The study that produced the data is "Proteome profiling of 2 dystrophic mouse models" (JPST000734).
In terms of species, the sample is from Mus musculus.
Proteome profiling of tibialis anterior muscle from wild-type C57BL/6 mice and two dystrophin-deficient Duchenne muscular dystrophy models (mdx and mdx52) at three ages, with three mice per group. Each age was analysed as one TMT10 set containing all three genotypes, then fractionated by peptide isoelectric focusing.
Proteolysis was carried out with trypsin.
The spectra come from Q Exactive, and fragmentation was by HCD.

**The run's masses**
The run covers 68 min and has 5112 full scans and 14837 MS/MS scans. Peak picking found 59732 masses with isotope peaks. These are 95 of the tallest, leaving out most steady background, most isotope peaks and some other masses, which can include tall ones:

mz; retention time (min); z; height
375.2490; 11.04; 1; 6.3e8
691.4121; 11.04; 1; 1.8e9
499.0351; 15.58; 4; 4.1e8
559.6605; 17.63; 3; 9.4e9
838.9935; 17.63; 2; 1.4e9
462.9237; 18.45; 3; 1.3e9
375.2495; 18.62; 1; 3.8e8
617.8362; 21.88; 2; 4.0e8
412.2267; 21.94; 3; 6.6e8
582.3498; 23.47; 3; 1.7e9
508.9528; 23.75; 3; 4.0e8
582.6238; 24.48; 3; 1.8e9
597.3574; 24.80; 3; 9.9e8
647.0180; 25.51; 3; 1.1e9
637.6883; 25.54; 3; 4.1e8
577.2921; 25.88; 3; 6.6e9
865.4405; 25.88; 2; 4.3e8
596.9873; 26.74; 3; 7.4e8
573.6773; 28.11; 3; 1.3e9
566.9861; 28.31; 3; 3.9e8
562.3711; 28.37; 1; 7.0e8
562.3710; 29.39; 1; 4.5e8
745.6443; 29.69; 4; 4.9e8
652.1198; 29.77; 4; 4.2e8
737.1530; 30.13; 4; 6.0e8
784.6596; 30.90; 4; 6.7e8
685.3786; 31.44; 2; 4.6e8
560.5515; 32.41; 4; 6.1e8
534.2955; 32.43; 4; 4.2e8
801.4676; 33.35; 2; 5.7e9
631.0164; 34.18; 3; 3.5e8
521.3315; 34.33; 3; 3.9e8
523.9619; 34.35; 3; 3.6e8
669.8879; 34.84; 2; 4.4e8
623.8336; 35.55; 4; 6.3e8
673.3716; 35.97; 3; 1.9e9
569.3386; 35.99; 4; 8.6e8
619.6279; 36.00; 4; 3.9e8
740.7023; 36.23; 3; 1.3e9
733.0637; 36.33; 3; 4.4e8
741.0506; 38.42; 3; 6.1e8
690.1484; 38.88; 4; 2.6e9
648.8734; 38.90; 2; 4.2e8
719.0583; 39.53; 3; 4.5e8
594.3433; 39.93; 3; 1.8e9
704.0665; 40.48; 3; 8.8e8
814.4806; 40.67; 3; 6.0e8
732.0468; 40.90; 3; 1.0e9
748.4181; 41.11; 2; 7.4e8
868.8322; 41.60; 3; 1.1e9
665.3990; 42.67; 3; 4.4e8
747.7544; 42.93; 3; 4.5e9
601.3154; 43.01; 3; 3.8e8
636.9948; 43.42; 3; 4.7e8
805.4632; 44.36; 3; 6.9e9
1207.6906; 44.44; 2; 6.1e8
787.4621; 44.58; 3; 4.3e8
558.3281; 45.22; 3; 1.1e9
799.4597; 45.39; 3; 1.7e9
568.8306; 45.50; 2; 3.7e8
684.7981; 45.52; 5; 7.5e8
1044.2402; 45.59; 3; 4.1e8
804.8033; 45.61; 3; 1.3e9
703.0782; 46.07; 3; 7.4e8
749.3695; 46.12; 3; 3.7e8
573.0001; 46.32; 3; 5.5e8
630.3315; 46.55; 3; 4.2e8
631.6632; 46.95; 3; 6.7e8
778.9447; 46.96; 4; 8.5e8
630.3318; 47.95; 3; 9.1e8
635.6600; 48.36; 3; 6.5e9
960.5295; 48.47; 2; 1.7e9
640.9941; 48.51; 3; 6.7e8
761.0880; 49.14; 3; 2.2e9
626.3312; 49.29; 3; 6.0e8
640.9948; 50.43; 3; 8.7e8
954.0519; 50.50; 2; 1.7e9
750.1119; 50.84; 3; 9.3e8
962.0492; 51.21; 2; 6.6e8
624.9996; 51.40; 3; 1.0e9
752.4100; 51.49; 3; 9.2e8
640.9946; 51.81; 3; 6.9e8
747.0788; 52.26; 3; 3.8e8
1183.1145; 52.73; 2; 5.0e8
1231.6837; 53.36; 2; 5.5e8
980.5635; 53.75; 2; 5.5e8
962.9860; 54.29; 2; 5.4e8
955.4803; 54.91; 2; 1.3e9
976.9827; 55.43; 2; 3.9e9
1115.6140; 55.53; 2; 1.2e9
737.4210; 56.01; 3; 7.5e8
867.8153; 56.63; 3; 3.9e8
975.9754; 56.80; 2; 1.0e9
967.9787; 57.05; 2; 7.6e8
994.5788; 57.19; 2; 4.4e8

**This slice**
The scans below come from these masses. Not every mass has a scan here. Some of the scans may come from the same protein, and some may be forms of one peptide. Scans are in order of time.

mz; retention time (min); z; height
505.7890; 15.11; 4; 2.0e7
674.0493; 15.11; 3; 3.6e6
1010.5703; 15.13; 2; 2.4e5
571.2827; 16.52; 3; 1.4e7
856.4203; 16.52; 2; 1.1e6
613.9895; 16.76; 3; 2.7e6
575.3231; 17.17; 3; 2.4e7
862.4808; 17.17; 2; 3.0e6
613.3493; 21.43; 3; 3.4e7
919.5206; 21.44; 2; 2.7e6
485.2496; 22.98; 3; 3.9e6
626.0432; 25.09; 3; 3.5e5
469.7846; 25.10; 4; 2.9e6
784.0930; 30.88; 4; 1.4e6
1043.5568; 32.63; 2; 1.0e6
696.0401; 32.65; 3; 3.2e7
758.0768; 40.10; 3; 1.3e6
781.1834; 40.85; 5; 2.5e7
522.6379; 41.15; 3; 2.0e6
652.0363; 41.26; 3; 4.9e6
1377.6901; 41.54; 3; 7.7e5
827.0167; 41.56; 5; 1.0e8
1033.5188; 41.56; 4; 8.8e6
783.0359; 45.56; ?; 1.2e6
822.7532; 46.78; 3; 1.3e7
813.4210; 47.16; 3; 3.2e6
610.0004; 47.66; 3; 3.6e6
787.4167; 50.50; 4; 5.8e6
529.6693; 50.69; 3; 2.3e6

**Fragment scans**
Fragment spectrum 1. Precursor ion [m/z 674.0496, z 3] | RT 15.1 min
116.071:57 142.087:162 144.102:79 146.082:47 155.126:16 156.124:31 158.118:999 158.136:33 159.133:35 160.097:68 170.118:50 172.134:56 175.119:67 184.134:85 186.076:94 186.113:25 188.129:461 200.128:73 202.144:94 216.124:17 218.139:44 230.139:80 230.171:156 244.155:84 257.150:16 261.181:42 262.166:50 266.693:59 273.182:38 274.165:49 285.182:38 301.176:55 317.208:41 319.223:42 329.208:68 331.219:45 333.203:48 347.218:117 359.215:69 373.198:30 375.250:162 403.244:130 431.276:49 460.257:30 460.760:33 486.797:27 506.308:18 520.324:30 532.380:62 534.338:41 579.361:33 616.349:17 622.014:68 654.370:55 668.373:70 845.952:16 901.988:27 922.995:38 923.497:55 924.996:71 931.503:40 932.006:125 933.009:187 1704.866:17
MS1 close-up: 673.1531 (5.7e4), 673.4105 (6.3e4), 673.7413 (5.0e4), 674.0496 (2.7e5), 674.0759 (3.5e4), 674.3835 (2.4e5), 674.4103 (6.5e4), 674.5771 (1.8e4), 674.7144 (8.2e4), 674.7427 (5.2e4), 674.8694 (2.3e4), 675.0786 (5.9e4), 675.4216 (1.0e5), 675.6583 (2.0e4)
Proposed peptides:
1. [TMT6plex]-EQQK[TMT6plex]EEEEK[TMT6plex]R (probable)
From: Motile sperm domain-containing protein 1 (Mospd1, Q8VEL0)
Peaks accounted for:
y1 175.119
intact tag 230.171
y2 2+ 266.693
y3 2+ 331.219
b1 359.215
y5 2+ 460.257
y5 2+ isotope 460.760
b4 2+ 486.797
y2 532.380
parent-NH3 3+ 668.373
b9 2+ 923.497

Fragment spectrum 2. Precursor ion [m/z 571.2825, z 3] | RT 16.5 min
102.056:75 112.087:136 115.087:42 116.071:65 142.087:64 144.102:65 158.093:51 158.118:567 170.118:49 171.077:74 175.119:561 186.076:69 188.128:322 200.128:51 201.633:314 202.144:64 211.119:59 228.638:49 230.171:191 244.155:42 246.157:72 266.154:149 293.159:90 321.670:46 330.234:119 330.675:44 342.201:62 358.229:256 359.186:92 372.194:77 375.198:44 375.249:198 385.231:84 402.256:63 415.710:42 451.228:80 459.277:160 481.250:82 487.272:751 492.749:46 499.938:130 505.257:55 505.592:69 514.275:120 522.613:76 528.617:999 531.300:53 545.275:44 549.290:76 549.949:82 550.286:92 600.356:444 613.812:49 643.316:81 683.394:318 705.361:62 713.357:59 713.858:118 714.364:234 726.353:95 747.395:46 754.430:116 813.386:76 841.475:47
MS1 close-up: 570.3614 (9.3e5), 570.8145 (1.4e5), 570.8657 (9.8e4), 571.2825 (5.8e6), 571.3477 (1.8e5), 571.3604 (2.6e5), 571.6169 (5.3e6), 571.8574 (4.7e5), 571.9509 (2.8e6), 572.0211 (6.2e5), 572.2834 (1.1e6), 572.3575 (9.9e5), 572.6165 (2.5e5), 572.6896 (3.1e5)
Proposed peptides:
1. [TMT6plex]-QELM[Oxidation]ASM[Oxidation]EEARR (secure)
From: Plectin (Plec, Q9QXS1)
Peaks accounted for:
immonium E 102.056
immonium R-NH3 112.087
y1-NH3 158.093
y1 175.119
y3 2+ 201.633
intact tag 230.171
y4 2+ 266.154
y5-H2O 2+ 321.670
a1 330.234
y5 2+ 330.675
b1 358.229
y3-NH3 385.231
y3 402.256
a2 459.277
b2 487.272
y4-NH3 514.275
y4 531.300
parent-CH4SO 3+ 549.949
parent-CH4SO 3+ isotope 550.286
b3 600.356
y5-NH3 643.316
b4-CH4SO 683.394
b4 747.395
b5-CH4SO 754.430

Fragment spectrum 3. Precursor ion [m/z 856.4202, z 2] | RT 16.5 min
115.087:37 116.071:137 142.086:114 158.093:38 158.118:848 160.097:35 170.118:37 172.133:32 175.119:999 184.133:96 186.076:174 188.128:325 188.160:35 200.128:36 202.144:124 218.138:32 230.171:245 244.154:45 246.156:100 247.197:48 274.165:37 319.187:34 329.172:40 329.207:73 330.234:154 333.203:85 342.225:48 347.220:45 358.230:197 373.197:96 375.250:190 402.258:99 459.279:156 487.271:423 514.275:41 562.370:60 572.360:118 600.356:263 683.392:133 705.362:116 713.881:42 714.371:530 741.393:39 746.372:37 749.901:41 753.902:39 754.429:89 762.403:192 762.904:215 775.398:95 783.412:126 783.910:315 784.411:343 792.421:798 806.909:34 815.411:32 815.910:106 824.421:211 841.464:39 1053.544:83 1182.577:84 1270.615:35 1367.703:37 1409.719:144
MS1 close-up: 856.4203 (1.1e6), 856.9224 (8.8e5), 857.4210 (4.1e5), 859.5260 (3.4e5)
Same neutral mass as scan 2, in a different charge state and at about the same time. Recurring here: that scan's b1, b2, b3, y1 and y3.
Proposed peptides:
1. [TMT6plex]-QELM[Oxidation]ASM[Oxidation]EEARR (probable)
From: Plectin (Plec, Q9QXS1)
Peaks accounted for:
y1-NH3 158.093
y1 175.119
intact tag 230.171
a1 330.234
b1 358.230
y3 402.258
a2 459.279
b2 487.271
y4-NH3 514.275
a3 572.360
b3 600.356
b4-CH4SO 683.392
b5-CH4SO 754.429
parent-CH4SO 2+ 824.421
b6-CH4SO 841.464

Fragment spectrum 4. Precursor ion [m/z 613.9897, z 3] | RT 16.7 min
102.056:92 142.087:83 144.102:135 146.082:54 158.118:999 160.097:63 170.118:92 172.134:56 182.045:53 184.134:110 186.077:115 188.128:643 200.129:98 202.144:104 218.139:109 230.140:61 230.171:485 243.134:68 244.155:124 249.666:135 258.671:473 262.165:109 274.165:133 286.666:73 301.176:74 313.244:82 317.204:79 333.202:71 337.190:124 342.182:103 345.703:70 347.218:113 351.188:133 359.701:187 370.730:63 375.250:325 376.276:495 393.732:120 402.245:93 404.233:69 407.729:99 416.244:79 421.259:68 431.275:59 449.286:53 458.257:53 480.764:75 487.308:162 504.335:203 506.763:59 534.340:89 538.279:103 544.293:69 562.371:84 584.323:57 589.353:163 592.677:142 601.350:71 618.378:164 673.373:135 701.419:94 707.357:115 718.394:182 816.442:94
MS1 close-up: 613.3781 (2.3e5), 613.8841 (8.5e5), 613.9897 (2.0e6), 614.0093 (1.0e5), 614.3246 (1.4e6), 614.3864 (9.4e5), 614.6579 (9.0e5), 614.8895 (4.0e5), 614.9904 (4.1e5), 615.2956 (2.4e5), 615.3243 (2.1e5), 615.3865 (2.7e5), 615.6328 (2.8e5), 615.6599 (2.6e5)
Proposed peptides: not identified

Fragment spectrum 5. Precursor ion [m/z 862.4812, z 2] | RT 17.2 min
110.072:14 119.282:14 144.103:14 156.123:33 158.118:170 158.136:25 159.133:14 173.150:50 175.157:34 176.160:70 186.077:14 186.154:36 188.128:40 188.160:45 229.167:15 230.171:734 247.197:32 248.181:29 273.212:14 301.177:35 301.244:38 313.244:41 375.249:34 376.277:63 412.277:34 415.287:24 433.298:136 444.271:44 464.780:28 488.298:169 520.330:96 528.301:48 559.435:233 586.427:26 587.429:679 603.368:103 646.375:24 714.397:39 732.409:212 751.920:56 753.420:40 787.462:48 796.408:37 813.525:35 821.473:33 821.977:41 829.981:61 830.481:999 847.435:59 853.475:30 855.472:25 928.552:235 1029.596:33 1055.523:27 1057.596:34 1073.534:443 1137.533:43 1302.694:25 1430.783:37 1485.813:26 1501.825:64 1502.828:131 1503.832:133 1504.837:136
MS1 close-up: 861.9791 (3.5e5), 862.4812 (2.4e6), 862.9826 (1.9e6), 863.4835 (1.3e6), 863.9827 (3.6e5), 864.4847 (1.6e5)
Proposed peptides:
1. [TMT6plex]-K[TMT6plex]PEDEM[Oxidation]SGK[TMT6plex] (secure)
From: LIM and calponin homology domains 1 (Limch1, A0A571BG24)
Peaks accounted for:
intact tag 230.171
y1 376.277
y2-H2O 415.287
y2 433.298
b4 2+ 464.780
y3 520.330
a1 559.435
b1 587.429
y4-CH4SO 603.368
y5-CH4SO 732.409
y5 796.408
b3 813.525
parent-CH4SO 2+ 830.481
y6-CH4SO 847.435
parent-H2O 2+ 853.475
b4 928.552
a5 1029.596
b5 1057.596
y8-CH4SO 1073.534
y8 1137.533

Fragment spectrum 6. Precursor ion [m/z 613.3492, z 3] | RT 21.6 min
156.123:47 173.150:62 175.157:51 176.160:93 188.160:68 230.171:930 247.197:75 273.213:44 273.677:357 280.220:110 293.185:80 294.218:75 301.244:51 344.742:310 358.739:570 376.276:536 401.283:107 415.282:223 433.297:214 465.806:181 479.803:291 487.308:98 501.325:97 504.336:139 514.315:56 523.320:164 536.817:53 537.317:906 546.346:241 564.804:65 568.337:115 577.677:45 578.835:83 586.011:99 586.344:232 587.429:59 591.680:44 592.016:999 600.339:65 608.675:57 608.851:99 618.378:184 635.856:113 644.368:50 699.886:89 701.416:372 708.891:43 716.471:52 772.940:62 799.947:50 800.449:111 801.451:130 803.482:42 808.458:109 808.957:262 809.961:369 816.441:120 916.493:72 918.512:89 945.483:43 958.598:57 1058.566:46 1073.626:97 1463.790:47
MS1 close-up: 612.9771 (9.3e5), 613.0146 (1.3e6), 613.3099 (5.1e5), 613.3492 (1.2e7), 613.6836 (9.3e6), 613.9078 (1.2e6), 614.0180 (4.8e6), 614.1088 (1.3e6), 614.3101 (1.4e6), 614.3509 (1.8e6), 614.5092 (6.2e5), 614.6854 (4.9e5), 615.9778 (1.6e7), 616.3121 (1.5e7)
Proposed peptides:
1. [TMT6plex]-K[TMT6plex]ELEDM[Oxidation]NQK[TMT6plex] (secure)
From: Troponin I, fast skeletal muscle (Tnni2, P13412)
Peaks accounted for:
intact tag 230.171
b1 2+ 294.218
b2 2+ 358.739
y1 376.276
b3 2+ 415.282
b4 2+ 479.803
y2-NH3 487.308
y2 504.336
b5 2+ 537.317
b1 587.429
parent-CH4SO 3+ 592.016
y3 618.378
y4-CH4SO 701.416
b2 716.471
y5-CH4SO 816.441
y6-CH4SO 945.483
b4 958.598
y7-CH4SO 1058.566
b5 1073.626

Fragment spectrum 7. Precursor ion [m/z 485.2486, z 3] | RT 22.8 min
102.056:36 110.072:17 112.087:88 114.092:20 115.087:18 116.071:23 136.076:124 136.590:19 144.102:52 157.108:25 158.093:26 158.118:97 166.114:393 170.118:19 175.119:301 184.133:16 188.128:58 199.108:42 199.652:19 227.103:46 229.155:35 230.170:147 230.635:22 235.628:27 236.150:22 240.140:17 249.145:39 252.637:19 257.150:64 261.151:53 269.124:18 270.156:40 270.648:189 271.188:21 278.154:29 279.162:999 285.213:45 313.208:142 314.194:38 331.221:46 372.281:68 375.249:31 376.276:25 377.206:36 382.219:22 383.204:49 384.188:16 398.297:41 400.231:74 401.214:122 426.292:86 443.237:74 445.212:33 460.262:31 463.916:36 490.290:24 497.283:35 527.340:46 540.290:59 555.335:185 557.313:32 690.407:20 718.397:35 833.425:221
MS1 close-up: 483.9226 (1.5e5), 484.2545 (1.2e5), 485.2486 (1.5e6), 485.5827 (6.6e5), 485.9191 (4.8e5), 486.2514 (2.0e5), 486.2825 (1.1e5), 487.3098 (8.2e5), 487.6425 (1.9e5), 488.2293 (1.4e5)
Proposed peptides:
1. [TMT6plex]-M[Oxidation]IEYDPERR (secure)
From: H/ACA ribonucleoprotein complex subunit DKC1 (Dkc1, Q9ESX5)
Peaks accounted for:
immonium E 102.056
immonium R-NH3 112.087
immonium Y 136.076
y1-H2O 157.108
y1-NH3 158.093
y2 2+ 166.114
y1 175.119
int. PE-CO 199.108
int. PE 227.103
intact tag 230.170
y3 2+ 230.635
y4-H2O 2+ 270.156
y4-NH3 2+ 270.648
y4 2+ 279.162
y2-H2O 313.208
y2-NH3 314.194
y2 331.221
b1 377.206
int. PER 383.204
b2-CH4SO 426.292
y3-NH3 443.237
y3 460.262
parent-CH4SO 3+ 463.916
b2 490.290
y4-NH3 540.290
b3-CH4SO 555.335
y4 557.313
b4-CH4SO 718.397
b5-CH4SO 833.425

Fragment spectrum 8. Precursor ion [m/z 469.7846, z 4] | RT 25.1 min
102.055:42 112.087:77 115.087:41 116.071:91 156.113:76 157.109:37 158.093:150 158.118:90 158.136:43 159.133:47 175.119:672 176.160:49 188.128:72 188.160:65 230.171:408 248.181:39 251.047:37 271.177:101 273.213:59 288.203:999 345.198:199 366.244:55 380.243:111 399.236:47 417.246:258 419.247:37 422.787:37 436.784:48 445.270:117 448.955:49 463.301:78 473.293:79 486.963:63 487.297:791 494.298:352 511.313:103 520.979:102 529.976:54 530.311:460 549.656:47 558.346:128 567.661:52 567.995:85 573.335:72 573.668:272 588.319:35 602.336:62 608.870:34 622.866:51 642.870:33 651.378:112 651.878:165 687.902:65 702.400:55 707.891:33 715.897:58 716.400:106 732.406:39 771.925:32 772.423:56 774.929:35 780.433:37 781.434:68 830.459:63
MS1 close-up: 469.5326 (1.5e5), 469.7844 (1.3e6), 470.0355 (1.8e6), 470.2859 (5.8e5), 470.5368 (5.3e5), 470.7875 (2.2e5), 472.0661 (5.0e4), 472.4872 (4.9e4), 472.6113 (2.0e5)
Proposed peptides:
1. [TMT6plex]-DGK[TMT6plex]LDK[TMT6plex]DEIR (secure)
From: Reticulocalbin-1 (Rcn1, Q05186)
Peaks accounted for:
immonium E 102.055
immonium R-NH3 112.087
y1-H2O 157.109
y1-NH3 158.093
y1 175.119
intact tag 230.171
y2-NH3 271.177
y2 288.203
b1 345.198
b3 2+ 380.243
y3-H2O 399.236
y3 417.246
b4 2+ 436.784
y5 2+ 445.270
b6 3+ 448.955
int. DK[TMT6plex] 473.293
b7 3+ 487.297
b5 2+ 494.298
y9 3+ 511.313
b8 3+ 530.311
int. DK[TMT6plex]D 588.319
int. K[TMT6plex]DE 602.336

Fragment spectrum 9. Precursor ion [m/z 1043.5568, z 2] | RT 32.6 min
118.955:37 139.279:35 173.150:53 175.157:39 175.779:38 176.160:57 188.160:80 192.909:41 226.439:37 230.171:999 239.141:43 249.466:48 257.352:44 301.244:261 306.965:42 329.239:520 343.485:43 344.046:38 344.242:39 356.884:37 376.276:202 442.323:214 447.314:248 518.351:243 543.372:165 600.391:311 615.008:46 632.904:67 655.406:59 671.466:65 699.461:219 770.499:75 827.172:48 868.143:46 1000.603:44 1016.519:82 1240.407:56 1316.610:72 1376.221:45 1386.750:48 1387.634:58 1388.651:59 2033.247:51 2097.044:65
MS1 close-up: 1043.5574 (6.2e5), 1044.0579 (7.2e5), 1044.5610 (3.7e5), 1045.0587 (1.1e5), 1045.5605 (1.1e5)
Proposed peptides:
1. [TMT6plex]-VLTGVAGEDAEC[Carbamidomethyl]HAAK[TMT6plex] (secure)
From: Importin-7 (Ipo7, Q9EPL8)
Peaks accounted for:
intact tag 230.171
a1 301.244
b1 329.239
y1 376.276
b2 442.323
y2 447.314
y3 518.351
b3 543.372
b4 600.391
y4 655.406
a5 671.466
b5 699.461
b6 770.499
y10 1316.610

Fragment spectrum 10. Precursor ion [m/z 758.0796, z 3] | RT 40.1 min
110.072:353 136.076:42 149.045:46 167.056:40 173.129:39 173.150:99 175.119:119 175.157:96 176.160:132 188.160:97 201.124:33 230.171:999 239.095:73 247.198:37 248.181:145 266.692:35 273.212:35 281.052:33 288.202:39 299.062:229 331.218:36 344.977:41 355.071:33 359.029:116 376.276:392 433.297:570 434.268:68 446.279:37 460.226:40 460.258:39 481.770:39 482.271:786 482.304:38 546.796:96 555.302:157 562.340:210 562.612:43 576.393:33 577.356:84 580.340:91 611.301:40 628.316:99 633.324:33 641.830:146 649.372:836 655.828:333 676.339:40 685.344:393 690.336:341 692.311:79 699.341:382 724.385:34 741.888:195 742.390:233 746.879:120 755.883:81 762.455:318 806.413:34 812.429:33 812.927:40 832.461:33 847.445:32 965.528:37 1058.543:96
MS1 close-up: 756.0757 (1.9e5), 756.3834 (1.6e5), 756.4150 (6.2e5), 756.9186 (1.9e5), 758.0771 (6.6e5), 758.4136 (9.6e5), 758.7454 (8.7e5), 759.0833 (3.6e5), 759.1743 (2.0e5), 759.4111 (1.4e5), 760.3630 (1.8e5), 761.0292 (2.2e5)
Proposed peptides:
1. [TMT6plex]-TK[TMT6plex]C[Carbamidomethyl]DEW[Dioxidation]SIISEGK[TMT6plex] (probable)
From: Serotransferrin (Tf, Q921I1)
Peaks accounted for:
int. SI-CO 173.129
int. SI 201.124
intact tag 230.171
b1 331.218
y1 376.276
y2 433.297
b4 2+ 482.271
b5 2+ 546.796
y3 562.340
int. K[TMT6plex]C[Carbamidomethyl]D 633.324
y4 649.372
b6 2+ 655.828
b7-H2O 2+ 690.336
b7 2+ 699.341
b8-H2O 2+ 746.879
b8 2+ 755.883
y5 762.455
b9 2+ 812.429
b9 2+ isotope 812.927

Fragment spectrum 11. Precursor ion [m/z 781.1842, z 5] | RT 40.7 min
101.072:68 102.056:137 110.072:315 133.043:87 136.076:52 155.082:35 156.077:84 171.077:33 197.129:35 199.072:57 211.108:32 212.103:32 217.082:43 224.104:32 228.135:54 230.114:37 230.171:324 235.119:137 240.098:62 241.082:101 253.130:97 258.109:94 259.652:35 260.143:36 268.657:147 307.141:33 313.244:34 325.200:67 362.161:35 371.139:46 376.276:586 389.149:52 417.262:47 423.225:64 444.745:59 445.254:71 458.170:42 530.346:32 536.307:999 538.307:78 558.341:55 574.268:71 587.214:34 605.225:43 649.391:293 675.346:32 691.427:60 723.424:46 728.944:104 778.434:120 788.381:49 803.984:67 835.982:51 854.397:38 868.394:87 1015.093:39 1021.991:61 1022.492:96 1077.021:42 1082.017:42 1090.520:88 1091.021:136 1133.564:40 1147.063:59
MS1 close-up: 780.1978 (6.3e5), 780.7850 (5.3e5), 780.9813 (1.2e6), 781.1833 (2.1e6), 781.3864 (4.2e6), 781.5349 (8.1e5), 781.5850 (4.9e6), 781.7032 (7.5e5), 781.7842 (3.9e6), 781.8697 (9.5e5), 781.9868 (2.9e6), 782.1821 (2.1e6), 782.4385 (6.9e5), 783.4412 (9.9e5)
Proposed peptides:
1. ESEK[TMT6plex]ENYLSEHC[Carbamidomethyl]PPLHIP[Oxidation]GSMSEVQELC[Carbamidomethyl]K[TMT6plex] (favoured)
2. ESEK[TMT6plex]ENYLSEHC[Carbamidomethyl]PPLHIPGSM[Oxidation]SEVQELC[Carbamidomethyl]K[TMT6plex] (outside chance)
Positional isomers that this scan does not fully resolve.
From: Troponin I, fast skeletal muscle (Tnni2, P13412)
Peaks accounted for, assuming the first:
immonium Q 101.072
a1 102.056
immonium H 110.072
immonium C(cam) 133.043
immonium Y 136.076
int. P[Oxidation]G 171.077
b2-H2O 199.072
b2 217.082
int. VQ 228.135
int. QE-CO 230.114
intact tag 230.171
int. QE-H2O 240.098
int. QE 258.109
y2-NH3 2+ 260.143
y2 2+ 268.657
y3 2+ 325.200
y1 376.276
int. P[Oxidation]GSM 389.149
y5-H2O 2+ 444.745
int. PPLH 445.254
y2 536.307
int. PPLHI 558.341
int. P[Oxidation]GSMSE 605.225
y3 649.391
y4 778.434
b11 2+ 788.381
b12 2+ 868.394
b15 2+ 1021.991
b15 2+ isotope 1022.492
b16 2+ 1090.520
b16 2+ isotope 1091.021
b17 2+ 1147.063

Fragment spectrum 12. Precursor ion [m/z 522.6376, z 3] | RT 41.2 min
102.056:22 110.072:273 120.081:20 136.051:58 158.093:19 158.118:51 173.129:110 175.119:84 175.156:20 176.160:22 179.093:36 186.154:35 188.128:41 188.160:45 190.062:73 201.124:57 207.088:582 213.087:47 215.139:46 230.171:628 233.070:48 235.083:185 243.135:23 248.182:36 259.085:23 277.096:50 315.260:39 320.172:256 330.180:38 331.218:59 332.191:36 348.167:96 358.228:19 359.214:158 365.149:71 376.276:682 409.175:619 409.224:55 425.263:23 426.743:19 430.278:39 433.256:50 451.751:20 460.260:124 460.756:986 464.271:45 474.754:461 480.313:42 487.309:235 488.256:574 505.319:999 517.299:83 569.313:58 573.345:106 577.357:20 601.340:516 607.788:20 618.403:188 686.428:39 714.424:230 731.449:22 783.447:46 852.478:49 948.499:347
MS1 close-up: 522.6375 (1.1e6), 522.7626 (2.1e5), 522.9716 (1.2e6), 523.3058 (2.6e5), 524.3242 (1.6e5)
Proposed peptides:
1. [TMT6plex]-EELLD[Dehydrated]HLEK[TMT6plex] (probable)
From: Tropomodulin-1 (Tmod1, P49813)
Peaks accounted for:
immonium E 102.056
immonium H 110.072
int. D[Dehydrated]H-CO 207.088
int. EL-CO 215.139
intact tag 230.171
int. D[Dehydrated]H 235.083
int. EL 243.135
a1 331.218
int. LD[Dehydrated]H 348.167
b1 359.214
y1 376.276
y5 2+ 426.743
a2 460.260
b6 2+ 474.754
y2-H2O 487.309
b2 488.256
y2 505.319
a3 573.345
b3 601.340
y3 618.403
a4 686.428
b4 714.424
parent 2+ 783.447
y5 852.478
b6 948.499

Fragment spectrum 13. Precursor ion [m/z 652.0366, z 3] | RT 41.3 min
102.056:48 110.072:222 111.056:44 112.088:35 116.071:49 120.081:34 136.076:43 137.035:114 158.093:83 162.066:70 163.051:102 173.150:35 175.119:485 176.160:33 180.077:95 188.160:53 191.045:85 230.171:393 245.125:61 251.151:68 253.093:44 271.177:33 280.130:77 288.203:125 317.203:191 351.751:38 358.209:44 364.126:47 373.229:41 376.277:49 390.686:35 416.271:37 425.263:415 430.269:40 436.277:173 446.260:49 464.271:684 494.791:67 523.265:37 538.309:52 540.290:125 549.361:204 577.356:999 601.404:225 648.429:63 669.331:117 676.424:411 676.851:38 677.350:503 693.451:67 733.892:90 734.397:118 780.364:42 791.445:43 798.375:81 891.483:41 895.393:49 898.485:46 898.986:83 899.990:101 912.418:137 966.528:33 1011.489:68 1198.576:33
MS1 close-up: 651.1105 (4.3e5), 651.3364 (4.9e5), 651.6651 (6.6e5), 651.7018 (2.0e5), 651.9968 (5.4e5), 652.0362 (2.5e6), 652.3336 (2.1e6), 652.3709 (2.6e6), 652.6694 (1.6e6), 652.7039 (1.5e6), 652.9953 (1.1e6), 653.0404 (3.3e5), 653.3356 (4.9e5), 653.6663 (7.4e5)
Proposed peptides:
1. [TMT6plex]-E[Methyl]K[TMT6plex]EESYDLILSR (probable)
From: Glutathione S-transferase A4 (Gsta4, P24472)
Peaks accounted for:
immonium E 102.056
immonium R-NH3 112.088
immonium Y 136.076
y1-NH3 158.093
y1 175.119
intact tag 230.171
y2-NH3 245.125
y3-NH3 358.209
b1 373.229
b3 2+ 430.269
b4 2+ 494.791
b5 2+ 538.309
y5 601.404
b7 2+ 677.350
b8 2+ 733.892
b8 2+ isotope 734.397
y11 2+ 791.445
y8 966.528

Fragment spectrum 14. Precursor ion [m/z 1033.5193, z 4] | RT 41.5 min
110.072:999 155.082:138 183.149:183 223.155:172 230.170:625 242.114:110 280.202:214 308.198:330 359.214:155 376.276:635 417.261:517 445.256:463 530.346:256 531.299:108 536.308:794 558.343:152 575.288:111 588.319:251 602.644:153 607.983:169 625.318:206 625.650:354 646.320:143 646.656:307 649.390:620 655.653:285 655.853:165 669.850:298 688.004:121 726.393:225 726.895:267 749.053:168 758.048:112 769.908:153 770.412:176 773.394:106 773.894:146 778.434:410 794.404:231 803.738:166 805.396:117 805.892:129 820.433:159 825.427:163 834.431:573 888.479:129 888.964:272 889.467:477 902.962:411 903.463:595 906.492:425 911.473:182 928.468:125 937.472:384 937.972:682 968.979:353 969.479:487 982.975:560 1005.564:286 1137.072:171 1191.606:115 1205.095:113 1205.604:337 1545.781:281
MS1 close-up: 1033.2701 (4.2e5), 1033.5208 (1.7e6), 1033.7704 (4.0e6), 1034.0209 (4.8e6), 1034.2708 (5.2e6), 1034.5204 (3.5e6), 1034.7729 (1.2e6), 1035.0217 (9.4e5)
Proposed peptides:
1. [TMT6plex]-ESEK[TMT6plex]ENYLSEHC[Carbamidomethyl]PPLHIPGSM[Oxidation]SEVQELC[Carbamidomethyl]K[TMT6plex] (secure)
From: Troponin I, fast skeletal muscle (Tnni2, P13412)
Peaks accounted for:
immonium H 110.072
int. PG 155.082
intact tag 230.170
int. PGS 242.114
int. PPL 308.198
b1 359.214
y1 376.276
int. PPLH 445.256
b5 2+ 531.299
y2 536.308
int. PPLHI 558.343
b3 575.288
b6 2+ 588.319
y3 649.390
b12 3+ 655.653
b7 2+ 669.850
b13 3+ 688.004
b8 2+ 726.393
b8 2+ isotope 726.895
b15 3+ 758.048
b9 2+ 769.908
b9 2+ isotope 770.412
y12-CH4SO 2+ 773.394
y12-CH4SO 2+ isotope 773.894
y4 778.434
b16 3+ 803.738
y12 2+ 805.396
y12 2+ isotope 805.892
b10-H2O 2+ 825.427
b10 2+ 834.431
y5-H2O 888.479
y5-NH3 889.467
b11 2+ 902.962
b11 2+ isotope 903.463
y5 906.492
b12 2+ 982.975
y6 1005.564
b16 2+ 1205.095
y12-CH4SO 1545.781

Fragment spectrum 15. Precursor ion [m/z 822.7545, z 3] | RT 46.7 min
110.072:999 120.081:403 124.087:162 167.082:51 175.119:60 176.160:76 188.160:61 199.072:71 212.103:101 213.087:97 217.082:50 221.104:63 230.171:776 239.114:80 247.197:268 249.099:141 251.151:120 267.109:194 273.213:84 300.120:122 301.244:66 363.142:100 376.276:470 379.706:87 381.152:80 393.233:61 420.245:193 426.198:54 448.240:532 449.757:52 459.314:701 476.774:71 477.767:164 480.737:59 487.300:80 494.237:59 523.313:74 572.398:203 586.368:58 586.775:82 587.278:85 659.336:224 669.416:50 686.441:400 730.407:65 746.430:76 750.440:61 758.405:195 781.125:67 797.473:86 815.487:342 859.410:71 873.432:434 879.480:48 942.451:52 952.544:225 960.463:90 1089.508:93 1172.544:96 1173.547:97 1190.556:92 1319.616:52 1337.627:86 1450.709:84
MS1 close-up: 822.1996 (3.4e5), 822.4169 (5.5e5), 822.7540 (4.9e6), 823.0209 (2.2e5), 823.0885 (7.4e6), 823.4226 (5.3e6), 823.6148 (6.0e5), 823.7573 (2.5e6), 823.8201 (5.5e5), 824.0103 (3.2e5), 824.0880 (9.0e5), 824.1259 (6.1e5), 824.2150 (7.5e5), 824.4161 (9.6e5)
Proposed peptides:
1. [TMT6plex]-W[Dioxidation]PNVDSETFLHENIM[Oxidation]K[TMT6plex] (probable)
From: F-box only protein 40 (Fbxo40, P62932)
Peaks accounted for:
immonium H 110.072
immonium F 120.081
int. SE-H2O 199.072
int. PN 212.103
int. SE 217.082
intact tag 230.171
int. HE-CO 239.114
int. HE-H2O 249.099
int. LH 251.151
int. HE 267.109
int. HEN-H2O 363.142
y1 376.276
int. HEN 381.152
a1 420.245
int. PNVD 426.198
b1 448.240
y2-CH4SO 459.314
int. LHEN 494.237
y2 523.313
y3-CH4SO 572.398
b3 659.336
y4-CH4SO 686.441
a4 730.407
y4 750.440
b4 758.405
y5-CH4SO 815.487
b5 873.432
y5 879.480
b6-H2O 942.451
y6-CH4SO 952.544
b6 960.463
b7 1089.508
b8-H2O 1172.544
b8-H2O isotope 1173.547
b8 1190.556
b9-H2O 1319.616
b9 1337.627
b10 1450.709

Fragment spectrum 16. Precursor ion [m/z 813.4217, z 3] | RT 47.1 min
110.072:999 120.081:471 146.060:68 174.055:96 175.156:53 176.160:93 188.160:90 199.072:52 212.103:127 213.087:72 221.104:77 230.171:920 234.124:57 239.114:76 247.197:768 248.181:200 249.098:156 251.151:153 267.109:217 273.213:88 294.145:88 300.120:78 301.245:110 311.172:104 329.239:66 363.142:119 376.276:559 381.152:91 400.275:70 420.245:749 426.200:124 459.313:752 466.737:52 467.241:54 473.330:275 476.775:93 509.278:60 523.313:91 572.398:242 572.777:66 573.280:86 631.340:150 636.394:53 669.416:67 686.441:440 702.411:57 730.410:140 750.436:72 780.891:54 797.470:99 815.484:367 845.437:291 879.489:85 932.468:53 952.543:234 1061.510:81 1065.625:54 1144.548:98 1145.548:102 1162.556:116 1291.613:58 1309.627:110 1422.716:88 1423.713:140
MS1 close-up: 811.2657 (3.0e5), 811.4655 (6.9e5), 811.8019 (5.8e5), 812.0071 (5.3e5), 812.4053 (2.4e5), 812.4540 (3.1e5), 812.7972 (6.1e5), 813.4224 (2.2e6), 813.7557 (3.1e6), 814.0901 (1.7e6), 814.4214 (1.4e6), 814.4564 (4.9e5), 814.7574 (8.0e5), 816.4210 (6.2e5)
Relative to scan 15, the neutral mass is about 28.00 Da lighter. Shared peaks include scan 15's y1, y2, y4 and y5. Shifted by that mass: scan 15's b1 to 420.245, b3 to 631.340, b4 to 730.410, b5 to 845.437, b6 to 932.468.
Proposed peptides:
1. [TMT6plex]-W[Trp->Kynurenin]PNVDSETFLHENIM[Oxidation]K[TMT6plex] (probable)
From: F-box only protein 40 (Fbxo40, P62932)
Peaks accounted for:
immonium H 110.072
immonium F 120.081
intact tag 230.171
int. PNV 311.172
int. HEN-H2O 363.142
y1 376.276
int. HEN 381.152
b1 420.245
int. PNVD 426.200
y2-CH4SO 459.313
y2 523.313
y3-CH4SO 572.398
b3 631.340
y3 636.394
y4-CH4SO 686.441
a4 702.411
b4 730.410
y4 750.436
y5-CH4SO 815.484
b5 845.437
y5 879.489
b6 932.468
y6-CH4SO 952.543
b7 1061.510
y7-CH4SO 1065.625
b8-H2O 1144.548
b8-H2O isotope 1145.548
b8 1162.556
b9-H2O 1291.613
b9 1309.627
b10 1422.716
b10 isotope 1423.713

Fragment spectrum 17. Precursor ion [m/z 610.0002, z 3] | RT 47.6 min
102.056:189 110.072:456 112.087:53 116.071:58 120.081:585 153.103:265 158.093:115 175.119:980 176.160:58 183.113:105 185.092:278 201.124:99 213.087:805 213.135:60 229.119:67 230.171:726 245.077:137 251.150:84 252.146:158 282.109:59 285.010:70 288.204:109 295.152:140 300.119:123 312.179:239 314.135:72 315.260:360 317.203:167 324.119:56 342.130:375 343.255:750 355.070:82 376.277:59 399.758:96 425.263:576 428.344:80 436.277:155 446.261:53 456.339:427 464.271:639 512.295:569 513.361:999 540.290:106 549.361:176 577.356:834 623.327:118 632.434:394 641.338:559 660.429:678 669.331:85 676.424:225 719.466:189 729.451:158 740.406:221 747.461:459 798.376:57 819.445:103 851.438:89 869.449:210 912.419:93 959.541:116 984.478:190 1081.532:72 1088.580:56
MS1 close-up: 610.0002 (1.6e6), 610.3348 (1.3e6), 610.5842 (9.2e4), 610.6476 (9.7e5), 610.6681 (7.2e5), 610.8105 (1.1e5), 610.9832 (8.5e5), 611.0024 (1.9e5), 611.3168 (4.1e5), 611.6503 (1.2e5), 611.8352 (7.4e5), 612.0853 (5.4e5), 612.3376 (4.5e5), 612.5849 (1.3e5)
Proposed peptides:
1. [TMT6plex]-IIGFSPDEVESIHR (secure)
From: Unconventional myosin-Ig (Myo1g, Q5SUA5)
Peaks accounted for:
immonium E 102.056
immonium H 110.072
immonium R-NH3 112.087
immonium F 120.081
y1-NH3 158.093
y1 175.119
int. SI-H2O 183.113
int. SP 185.092
int. SI 201.124
int. PD 213.087
y3 2+ 213.135
int. EV 229.119
intact tag 230.171
int. DE 245.077
int. IH 251.150
int. SPD-H2O 282.109
y2-NH3 295.152
int. SPD 300.119
y2 312.179
a1 315.260
int. PDE-H2O 324.119
int. PDE 342.130
b1 343.255
y3 425.263
a2 428.344
b2 456.339
y4 512.295
b3 513.361
y5-H2O 623.327
a4 632.434
y5 641.338
b4 660.429
a5 719.466
b5-H2O 729.451
y6 740.406
b5 747.461
y7-H2O 851.438
y7 869.449
b7 959.541
y8 984.478
y9 1081.532
b8 1088.580

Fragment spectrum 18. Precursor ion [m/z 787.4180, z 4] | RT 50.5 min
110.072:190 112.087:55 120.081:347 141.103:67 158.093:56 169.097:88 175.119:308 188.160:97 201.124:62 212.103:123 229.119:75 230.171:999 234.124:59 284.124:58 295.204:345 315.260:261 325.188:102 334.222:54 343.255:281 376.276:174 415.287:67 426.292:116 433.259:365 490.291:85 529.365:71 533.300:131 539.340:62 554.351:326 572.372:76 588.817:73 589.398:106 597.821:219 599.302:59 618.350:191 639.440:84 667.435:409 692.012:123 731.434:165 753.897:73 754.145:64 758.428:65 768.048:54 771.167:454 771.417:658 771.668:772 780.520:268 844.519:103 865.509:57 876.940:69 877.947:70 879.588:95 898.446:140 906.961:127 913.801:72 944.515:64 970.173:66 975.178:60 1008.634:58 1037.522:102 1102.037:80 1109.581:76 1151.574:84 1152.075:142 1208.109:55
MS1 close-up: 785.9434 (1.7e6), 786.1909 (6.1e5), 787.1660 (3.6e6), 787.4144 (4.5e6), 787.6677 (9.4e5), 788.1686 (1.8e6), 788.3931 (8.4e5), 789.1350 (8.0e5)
Proposed peptides:
1. [TMT6plex]-LM[Oxidation]QLIVENFPSYRDEAEFEGK[TMT6plex]R via the M+1 peak (secure)
From: Queuosine 5'-phosphate N-glycosylase/hydrolase (QNG1, G3X8U3)
Peaks accounted for:
immonium R-NH3 112.087
immonium F 120.081
y1-NH3 158.093
y1 175.119
intact tag 230.171
y3 2+ 295.204
a1 315.260
b1 343.255
b2-CH4SO 426.292
y5 2+ 433.259
b2 490.291
y7 2+ 533.300
b3-CH4SO 554.351
y3-NH3 572.372
y8-H2O 2+ 588.817
y3 589.398
y8 2+ 597.821
b3 618.350
b4-CH4SO 667.435
y15 3+ 692.012
b4 731.434
y17 3+ 768.048
parent-CH4SO 4+ 771.167
parent-CH4SO 4+ isotope 771.417
parent-CH4SO 4+ 2nd isotope 771.668
b5-CH4SO 780.520
b5 844.519
y5 865.509
b6-CH4SO 879.588
y13-NH3 2+ 898.446
y13 2+ 906.961
b7-CH4SO 1008.634
y15 2+ 1037.522
y16 2+ 1102.037
y17 2+ 1151.574
y17 2+ isotope 1152.075
y18 2+ 1208.109

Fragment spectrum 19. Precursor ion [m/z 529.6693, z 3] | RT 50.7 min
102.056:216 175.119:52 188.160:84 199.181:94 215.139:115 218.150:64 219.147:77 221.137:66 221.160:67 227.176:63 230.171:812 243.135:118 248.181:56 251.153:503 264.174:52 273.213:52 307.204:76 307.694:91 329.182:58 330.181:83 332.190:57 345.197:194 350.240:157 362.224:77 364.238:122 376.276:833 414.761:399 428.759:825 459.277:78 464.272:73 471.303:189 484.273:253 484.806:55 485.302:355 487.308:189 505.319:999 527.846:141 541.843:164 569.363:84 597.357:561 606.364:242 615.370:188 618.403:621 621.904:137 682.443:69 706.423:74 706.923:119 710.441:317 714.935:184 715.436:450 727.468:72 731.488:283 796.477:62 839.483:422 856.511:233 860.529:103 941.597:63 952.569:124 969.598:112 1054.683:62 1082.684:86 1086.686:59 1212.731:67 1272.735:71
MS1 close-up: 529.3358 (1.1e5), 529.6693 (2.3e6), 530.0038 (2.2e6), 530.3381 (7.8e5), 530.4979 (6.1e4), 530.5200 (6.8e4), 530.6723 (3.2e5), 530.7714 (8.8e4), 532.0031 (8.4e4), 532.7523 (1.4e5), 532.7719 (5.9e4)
Proposed peptides:
1. [TMT6plex]-DRLLELLEK[TMT6plex] (secure)
From: Queuosine 5'-phosphate N-glycosylase/hydrolase (QNG1, G3X8U3)
Peaks accounted for:
immonium E 102.056
int. LL-CO 199.181
int. LE-CO 215.139
int. LL 227.176
intact tag 230.171
int. LE 243.135
b2 2+ 251.153
b3 2+ 307.694
b1 345.197
b4 2+ 364.238
y1 376.276
b5 2+ 428.759
b2-NH3 484.273
b6 2+ 485.302
y6 2+ 487.308
y2 505.319
b7 2+ 541.843
b3-NH3 597.357
b8 2+ 606.364
y3 618.403
y8 2+ 621.904
b4-NH3 710.441
b4 727.468
y4 731.488
b5-NH3 839.483
b5 856.511
y5 860.529
a6 941.597
b6-NH3 952.569
b6 969.598
a7 1054.683
b7 1082.684

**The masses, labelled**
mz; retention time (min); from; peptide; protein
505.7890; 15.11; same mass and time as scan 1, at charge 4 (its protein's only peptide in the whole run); [TMT6plex]-EQQK[TMT6plex]EEEEK[TMT6plex]R; Mospd1 (rests on one peptide)
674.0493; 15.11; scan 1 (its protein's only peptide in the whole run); [TMT6plex]-EQQK[TMT6plex]EEEEK[TMT6plex]R; Mospd1 (rests on one peptide)
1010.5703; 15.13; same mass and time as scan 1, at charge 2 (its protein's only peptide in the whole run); [TMT6plex]-EQQK[TMT6plex]EEEEK[TMT6plex]R; Mospd1 (rests on one peptide)
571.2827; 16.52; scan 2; [TMT6plex]-QELM[Oxidation]ASM[Oxidation]EEARR; Plec
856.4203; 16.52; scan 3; [TMT6plex]-QELM[Oxidation]ASM[Oxidation]EEARR; Plec
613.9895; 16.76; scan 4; unknown; -
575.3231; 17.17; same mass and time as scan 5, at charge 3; [TMT6plex]-K[TMT6plex]PEDEM[Oxidation]SGK[TMT6plex]; Limch1
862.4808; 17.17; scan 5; [TMT6plex]-K[TMT6plex]PEDEM[Oxidation]SGK[TMT6plex]; Limch1
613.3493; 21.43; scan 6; [TMT6plex]-K[TMT6plex]ELEDM[Oxidation]NQK[TMT6plex]; Tnni2
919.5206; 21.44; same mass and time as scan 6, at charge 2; [TMT6plex]-K[TMT6plex]ELEDM[Oxidation]NQK[TMT6plex]; Tnni2
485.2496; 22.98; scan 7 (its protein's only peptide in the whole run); [TMT6plex]-M[Oxidation]IEYDPERR; Dkc1 (rests on one peptide)
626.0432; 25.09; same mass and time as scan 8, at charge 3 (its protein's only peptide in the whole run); [TMT6plex]-DGK[TMT6plex]LDK[TMT6plex]DEIR; Rcn1 (rests on one peptide)
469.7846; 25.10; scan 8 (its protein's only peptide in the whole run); [TMT6plex]-DGK[TMT6plex]LDK[TMT6plex]DEIR; Rcn1 (rests on one peptide)
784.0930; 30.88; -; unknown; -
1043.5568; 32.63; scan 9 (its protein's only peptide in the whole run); [TMT6plex]-VLTGVAGEDAEC[Carbamidomethyl]HAAK[TMT6plex]; Ipo7 (rests on one peptide)
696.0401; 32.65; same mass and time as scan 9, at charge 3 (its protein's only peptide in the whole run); [TMT6plex]-VLTGVAGEDAEC[Carbamidomethyl]HAAK[TMT6plex]; Ipo7 (rests on one peptide)
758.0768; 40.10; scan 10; [TMT6plex]-TK[TMT6plex]C[Carbamidomethyl]DEW[Dioxidation]SIISEGK[TMT6plex]; Tf
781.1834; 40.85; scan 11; ESEK[TMT6plex]ENYLSEHC[Carbamidomethyl]PPLHIP[Oxidation]GSMSEVQELC[Carbamidomethyl]K[TMT6plex] (site uncertain); Tnni2
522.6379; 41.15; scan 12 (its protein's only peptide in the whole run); [TMT6plex]-EELLD[Dehydrated]HLEK[TMT6plex]; Tmod1 (rests on one peptide)
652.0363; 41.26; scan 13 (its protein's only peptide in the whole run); [TMT6plex]-E[Methyl]K[TMT6plex]EESYDLILSR; Gsta4 (rests on one peptide)
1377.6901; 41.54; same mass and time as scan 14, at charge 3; [TMT6plex]-ESEK[TMT6plex]ENYLSEHC[Carbamidomethyl]PPLHIPGSM[Oxidation]SEVQELC[Carbamidomethyl]K[TMT6plex]; Tnni2
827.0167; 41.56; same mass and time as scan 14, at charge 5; [TMT6plex]-ESEK[TMT6plex]ENYLSEHC[Carbamidomethyl]PPLHIPGSM[Oxidation]SEVQELC[Carbamidomethyl]K[TMT6plex]; Tnni2
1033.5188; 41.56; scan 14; [TMT6plex]-ESEK[TMT6plex]ENYLSEHC[Carbamidomethyl]PPLHIPGSM[Oxidation]SEVQELC[Carbamidomethyl]K[TMT6plex]; Tnni2
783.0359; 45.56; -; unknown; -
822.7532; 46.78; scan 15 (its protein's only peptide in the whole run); [TMT6plex]-W[Dioxidation]PNVDSETFLHENIM[Oxidation]K[TMT6plex]; Fbxo40 (rests on one peptide)
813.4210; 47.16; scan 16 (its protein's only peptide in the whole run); [TMT6plex]-W[Trp->Kynurenin]PNVDSETFLHENIM[Oxidation]K[TMT6plex]; Fbxo40 (rests on one peptide)
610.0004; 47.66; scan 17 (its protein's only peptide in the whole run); [TMT6plex]-IIGFSPDEVESIHR; Myo1g (rests on one peptide)
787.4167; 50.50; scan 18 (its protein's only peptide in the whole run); [TMT6plex]-LM[Oxidation]QLIVENFPSYRDEAEFEGK[TMT6plex]R via the M+1 peak; QNG1 (rests on one peptide)
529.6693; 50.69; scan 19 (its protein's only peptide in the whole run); [TMT6plex]-DRLLELLEK[TMT6plex]; QNG1 (rests on one peptide)

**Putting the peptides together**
- Scans 6, 11 and 14: 2 peptides of Troponin I, fast skeletal muscle (Tnni2, P13412). These scans cover residues 38-66 and 91-99 of its 182 residues.
- Scans 18 and 19: 2 peptides of Queuosine 5'-phosphate N-glycosylase/hydrolase (QNG1, G3X8U3). These scans cover residues 179-200 and 289-297 of its 338 residues.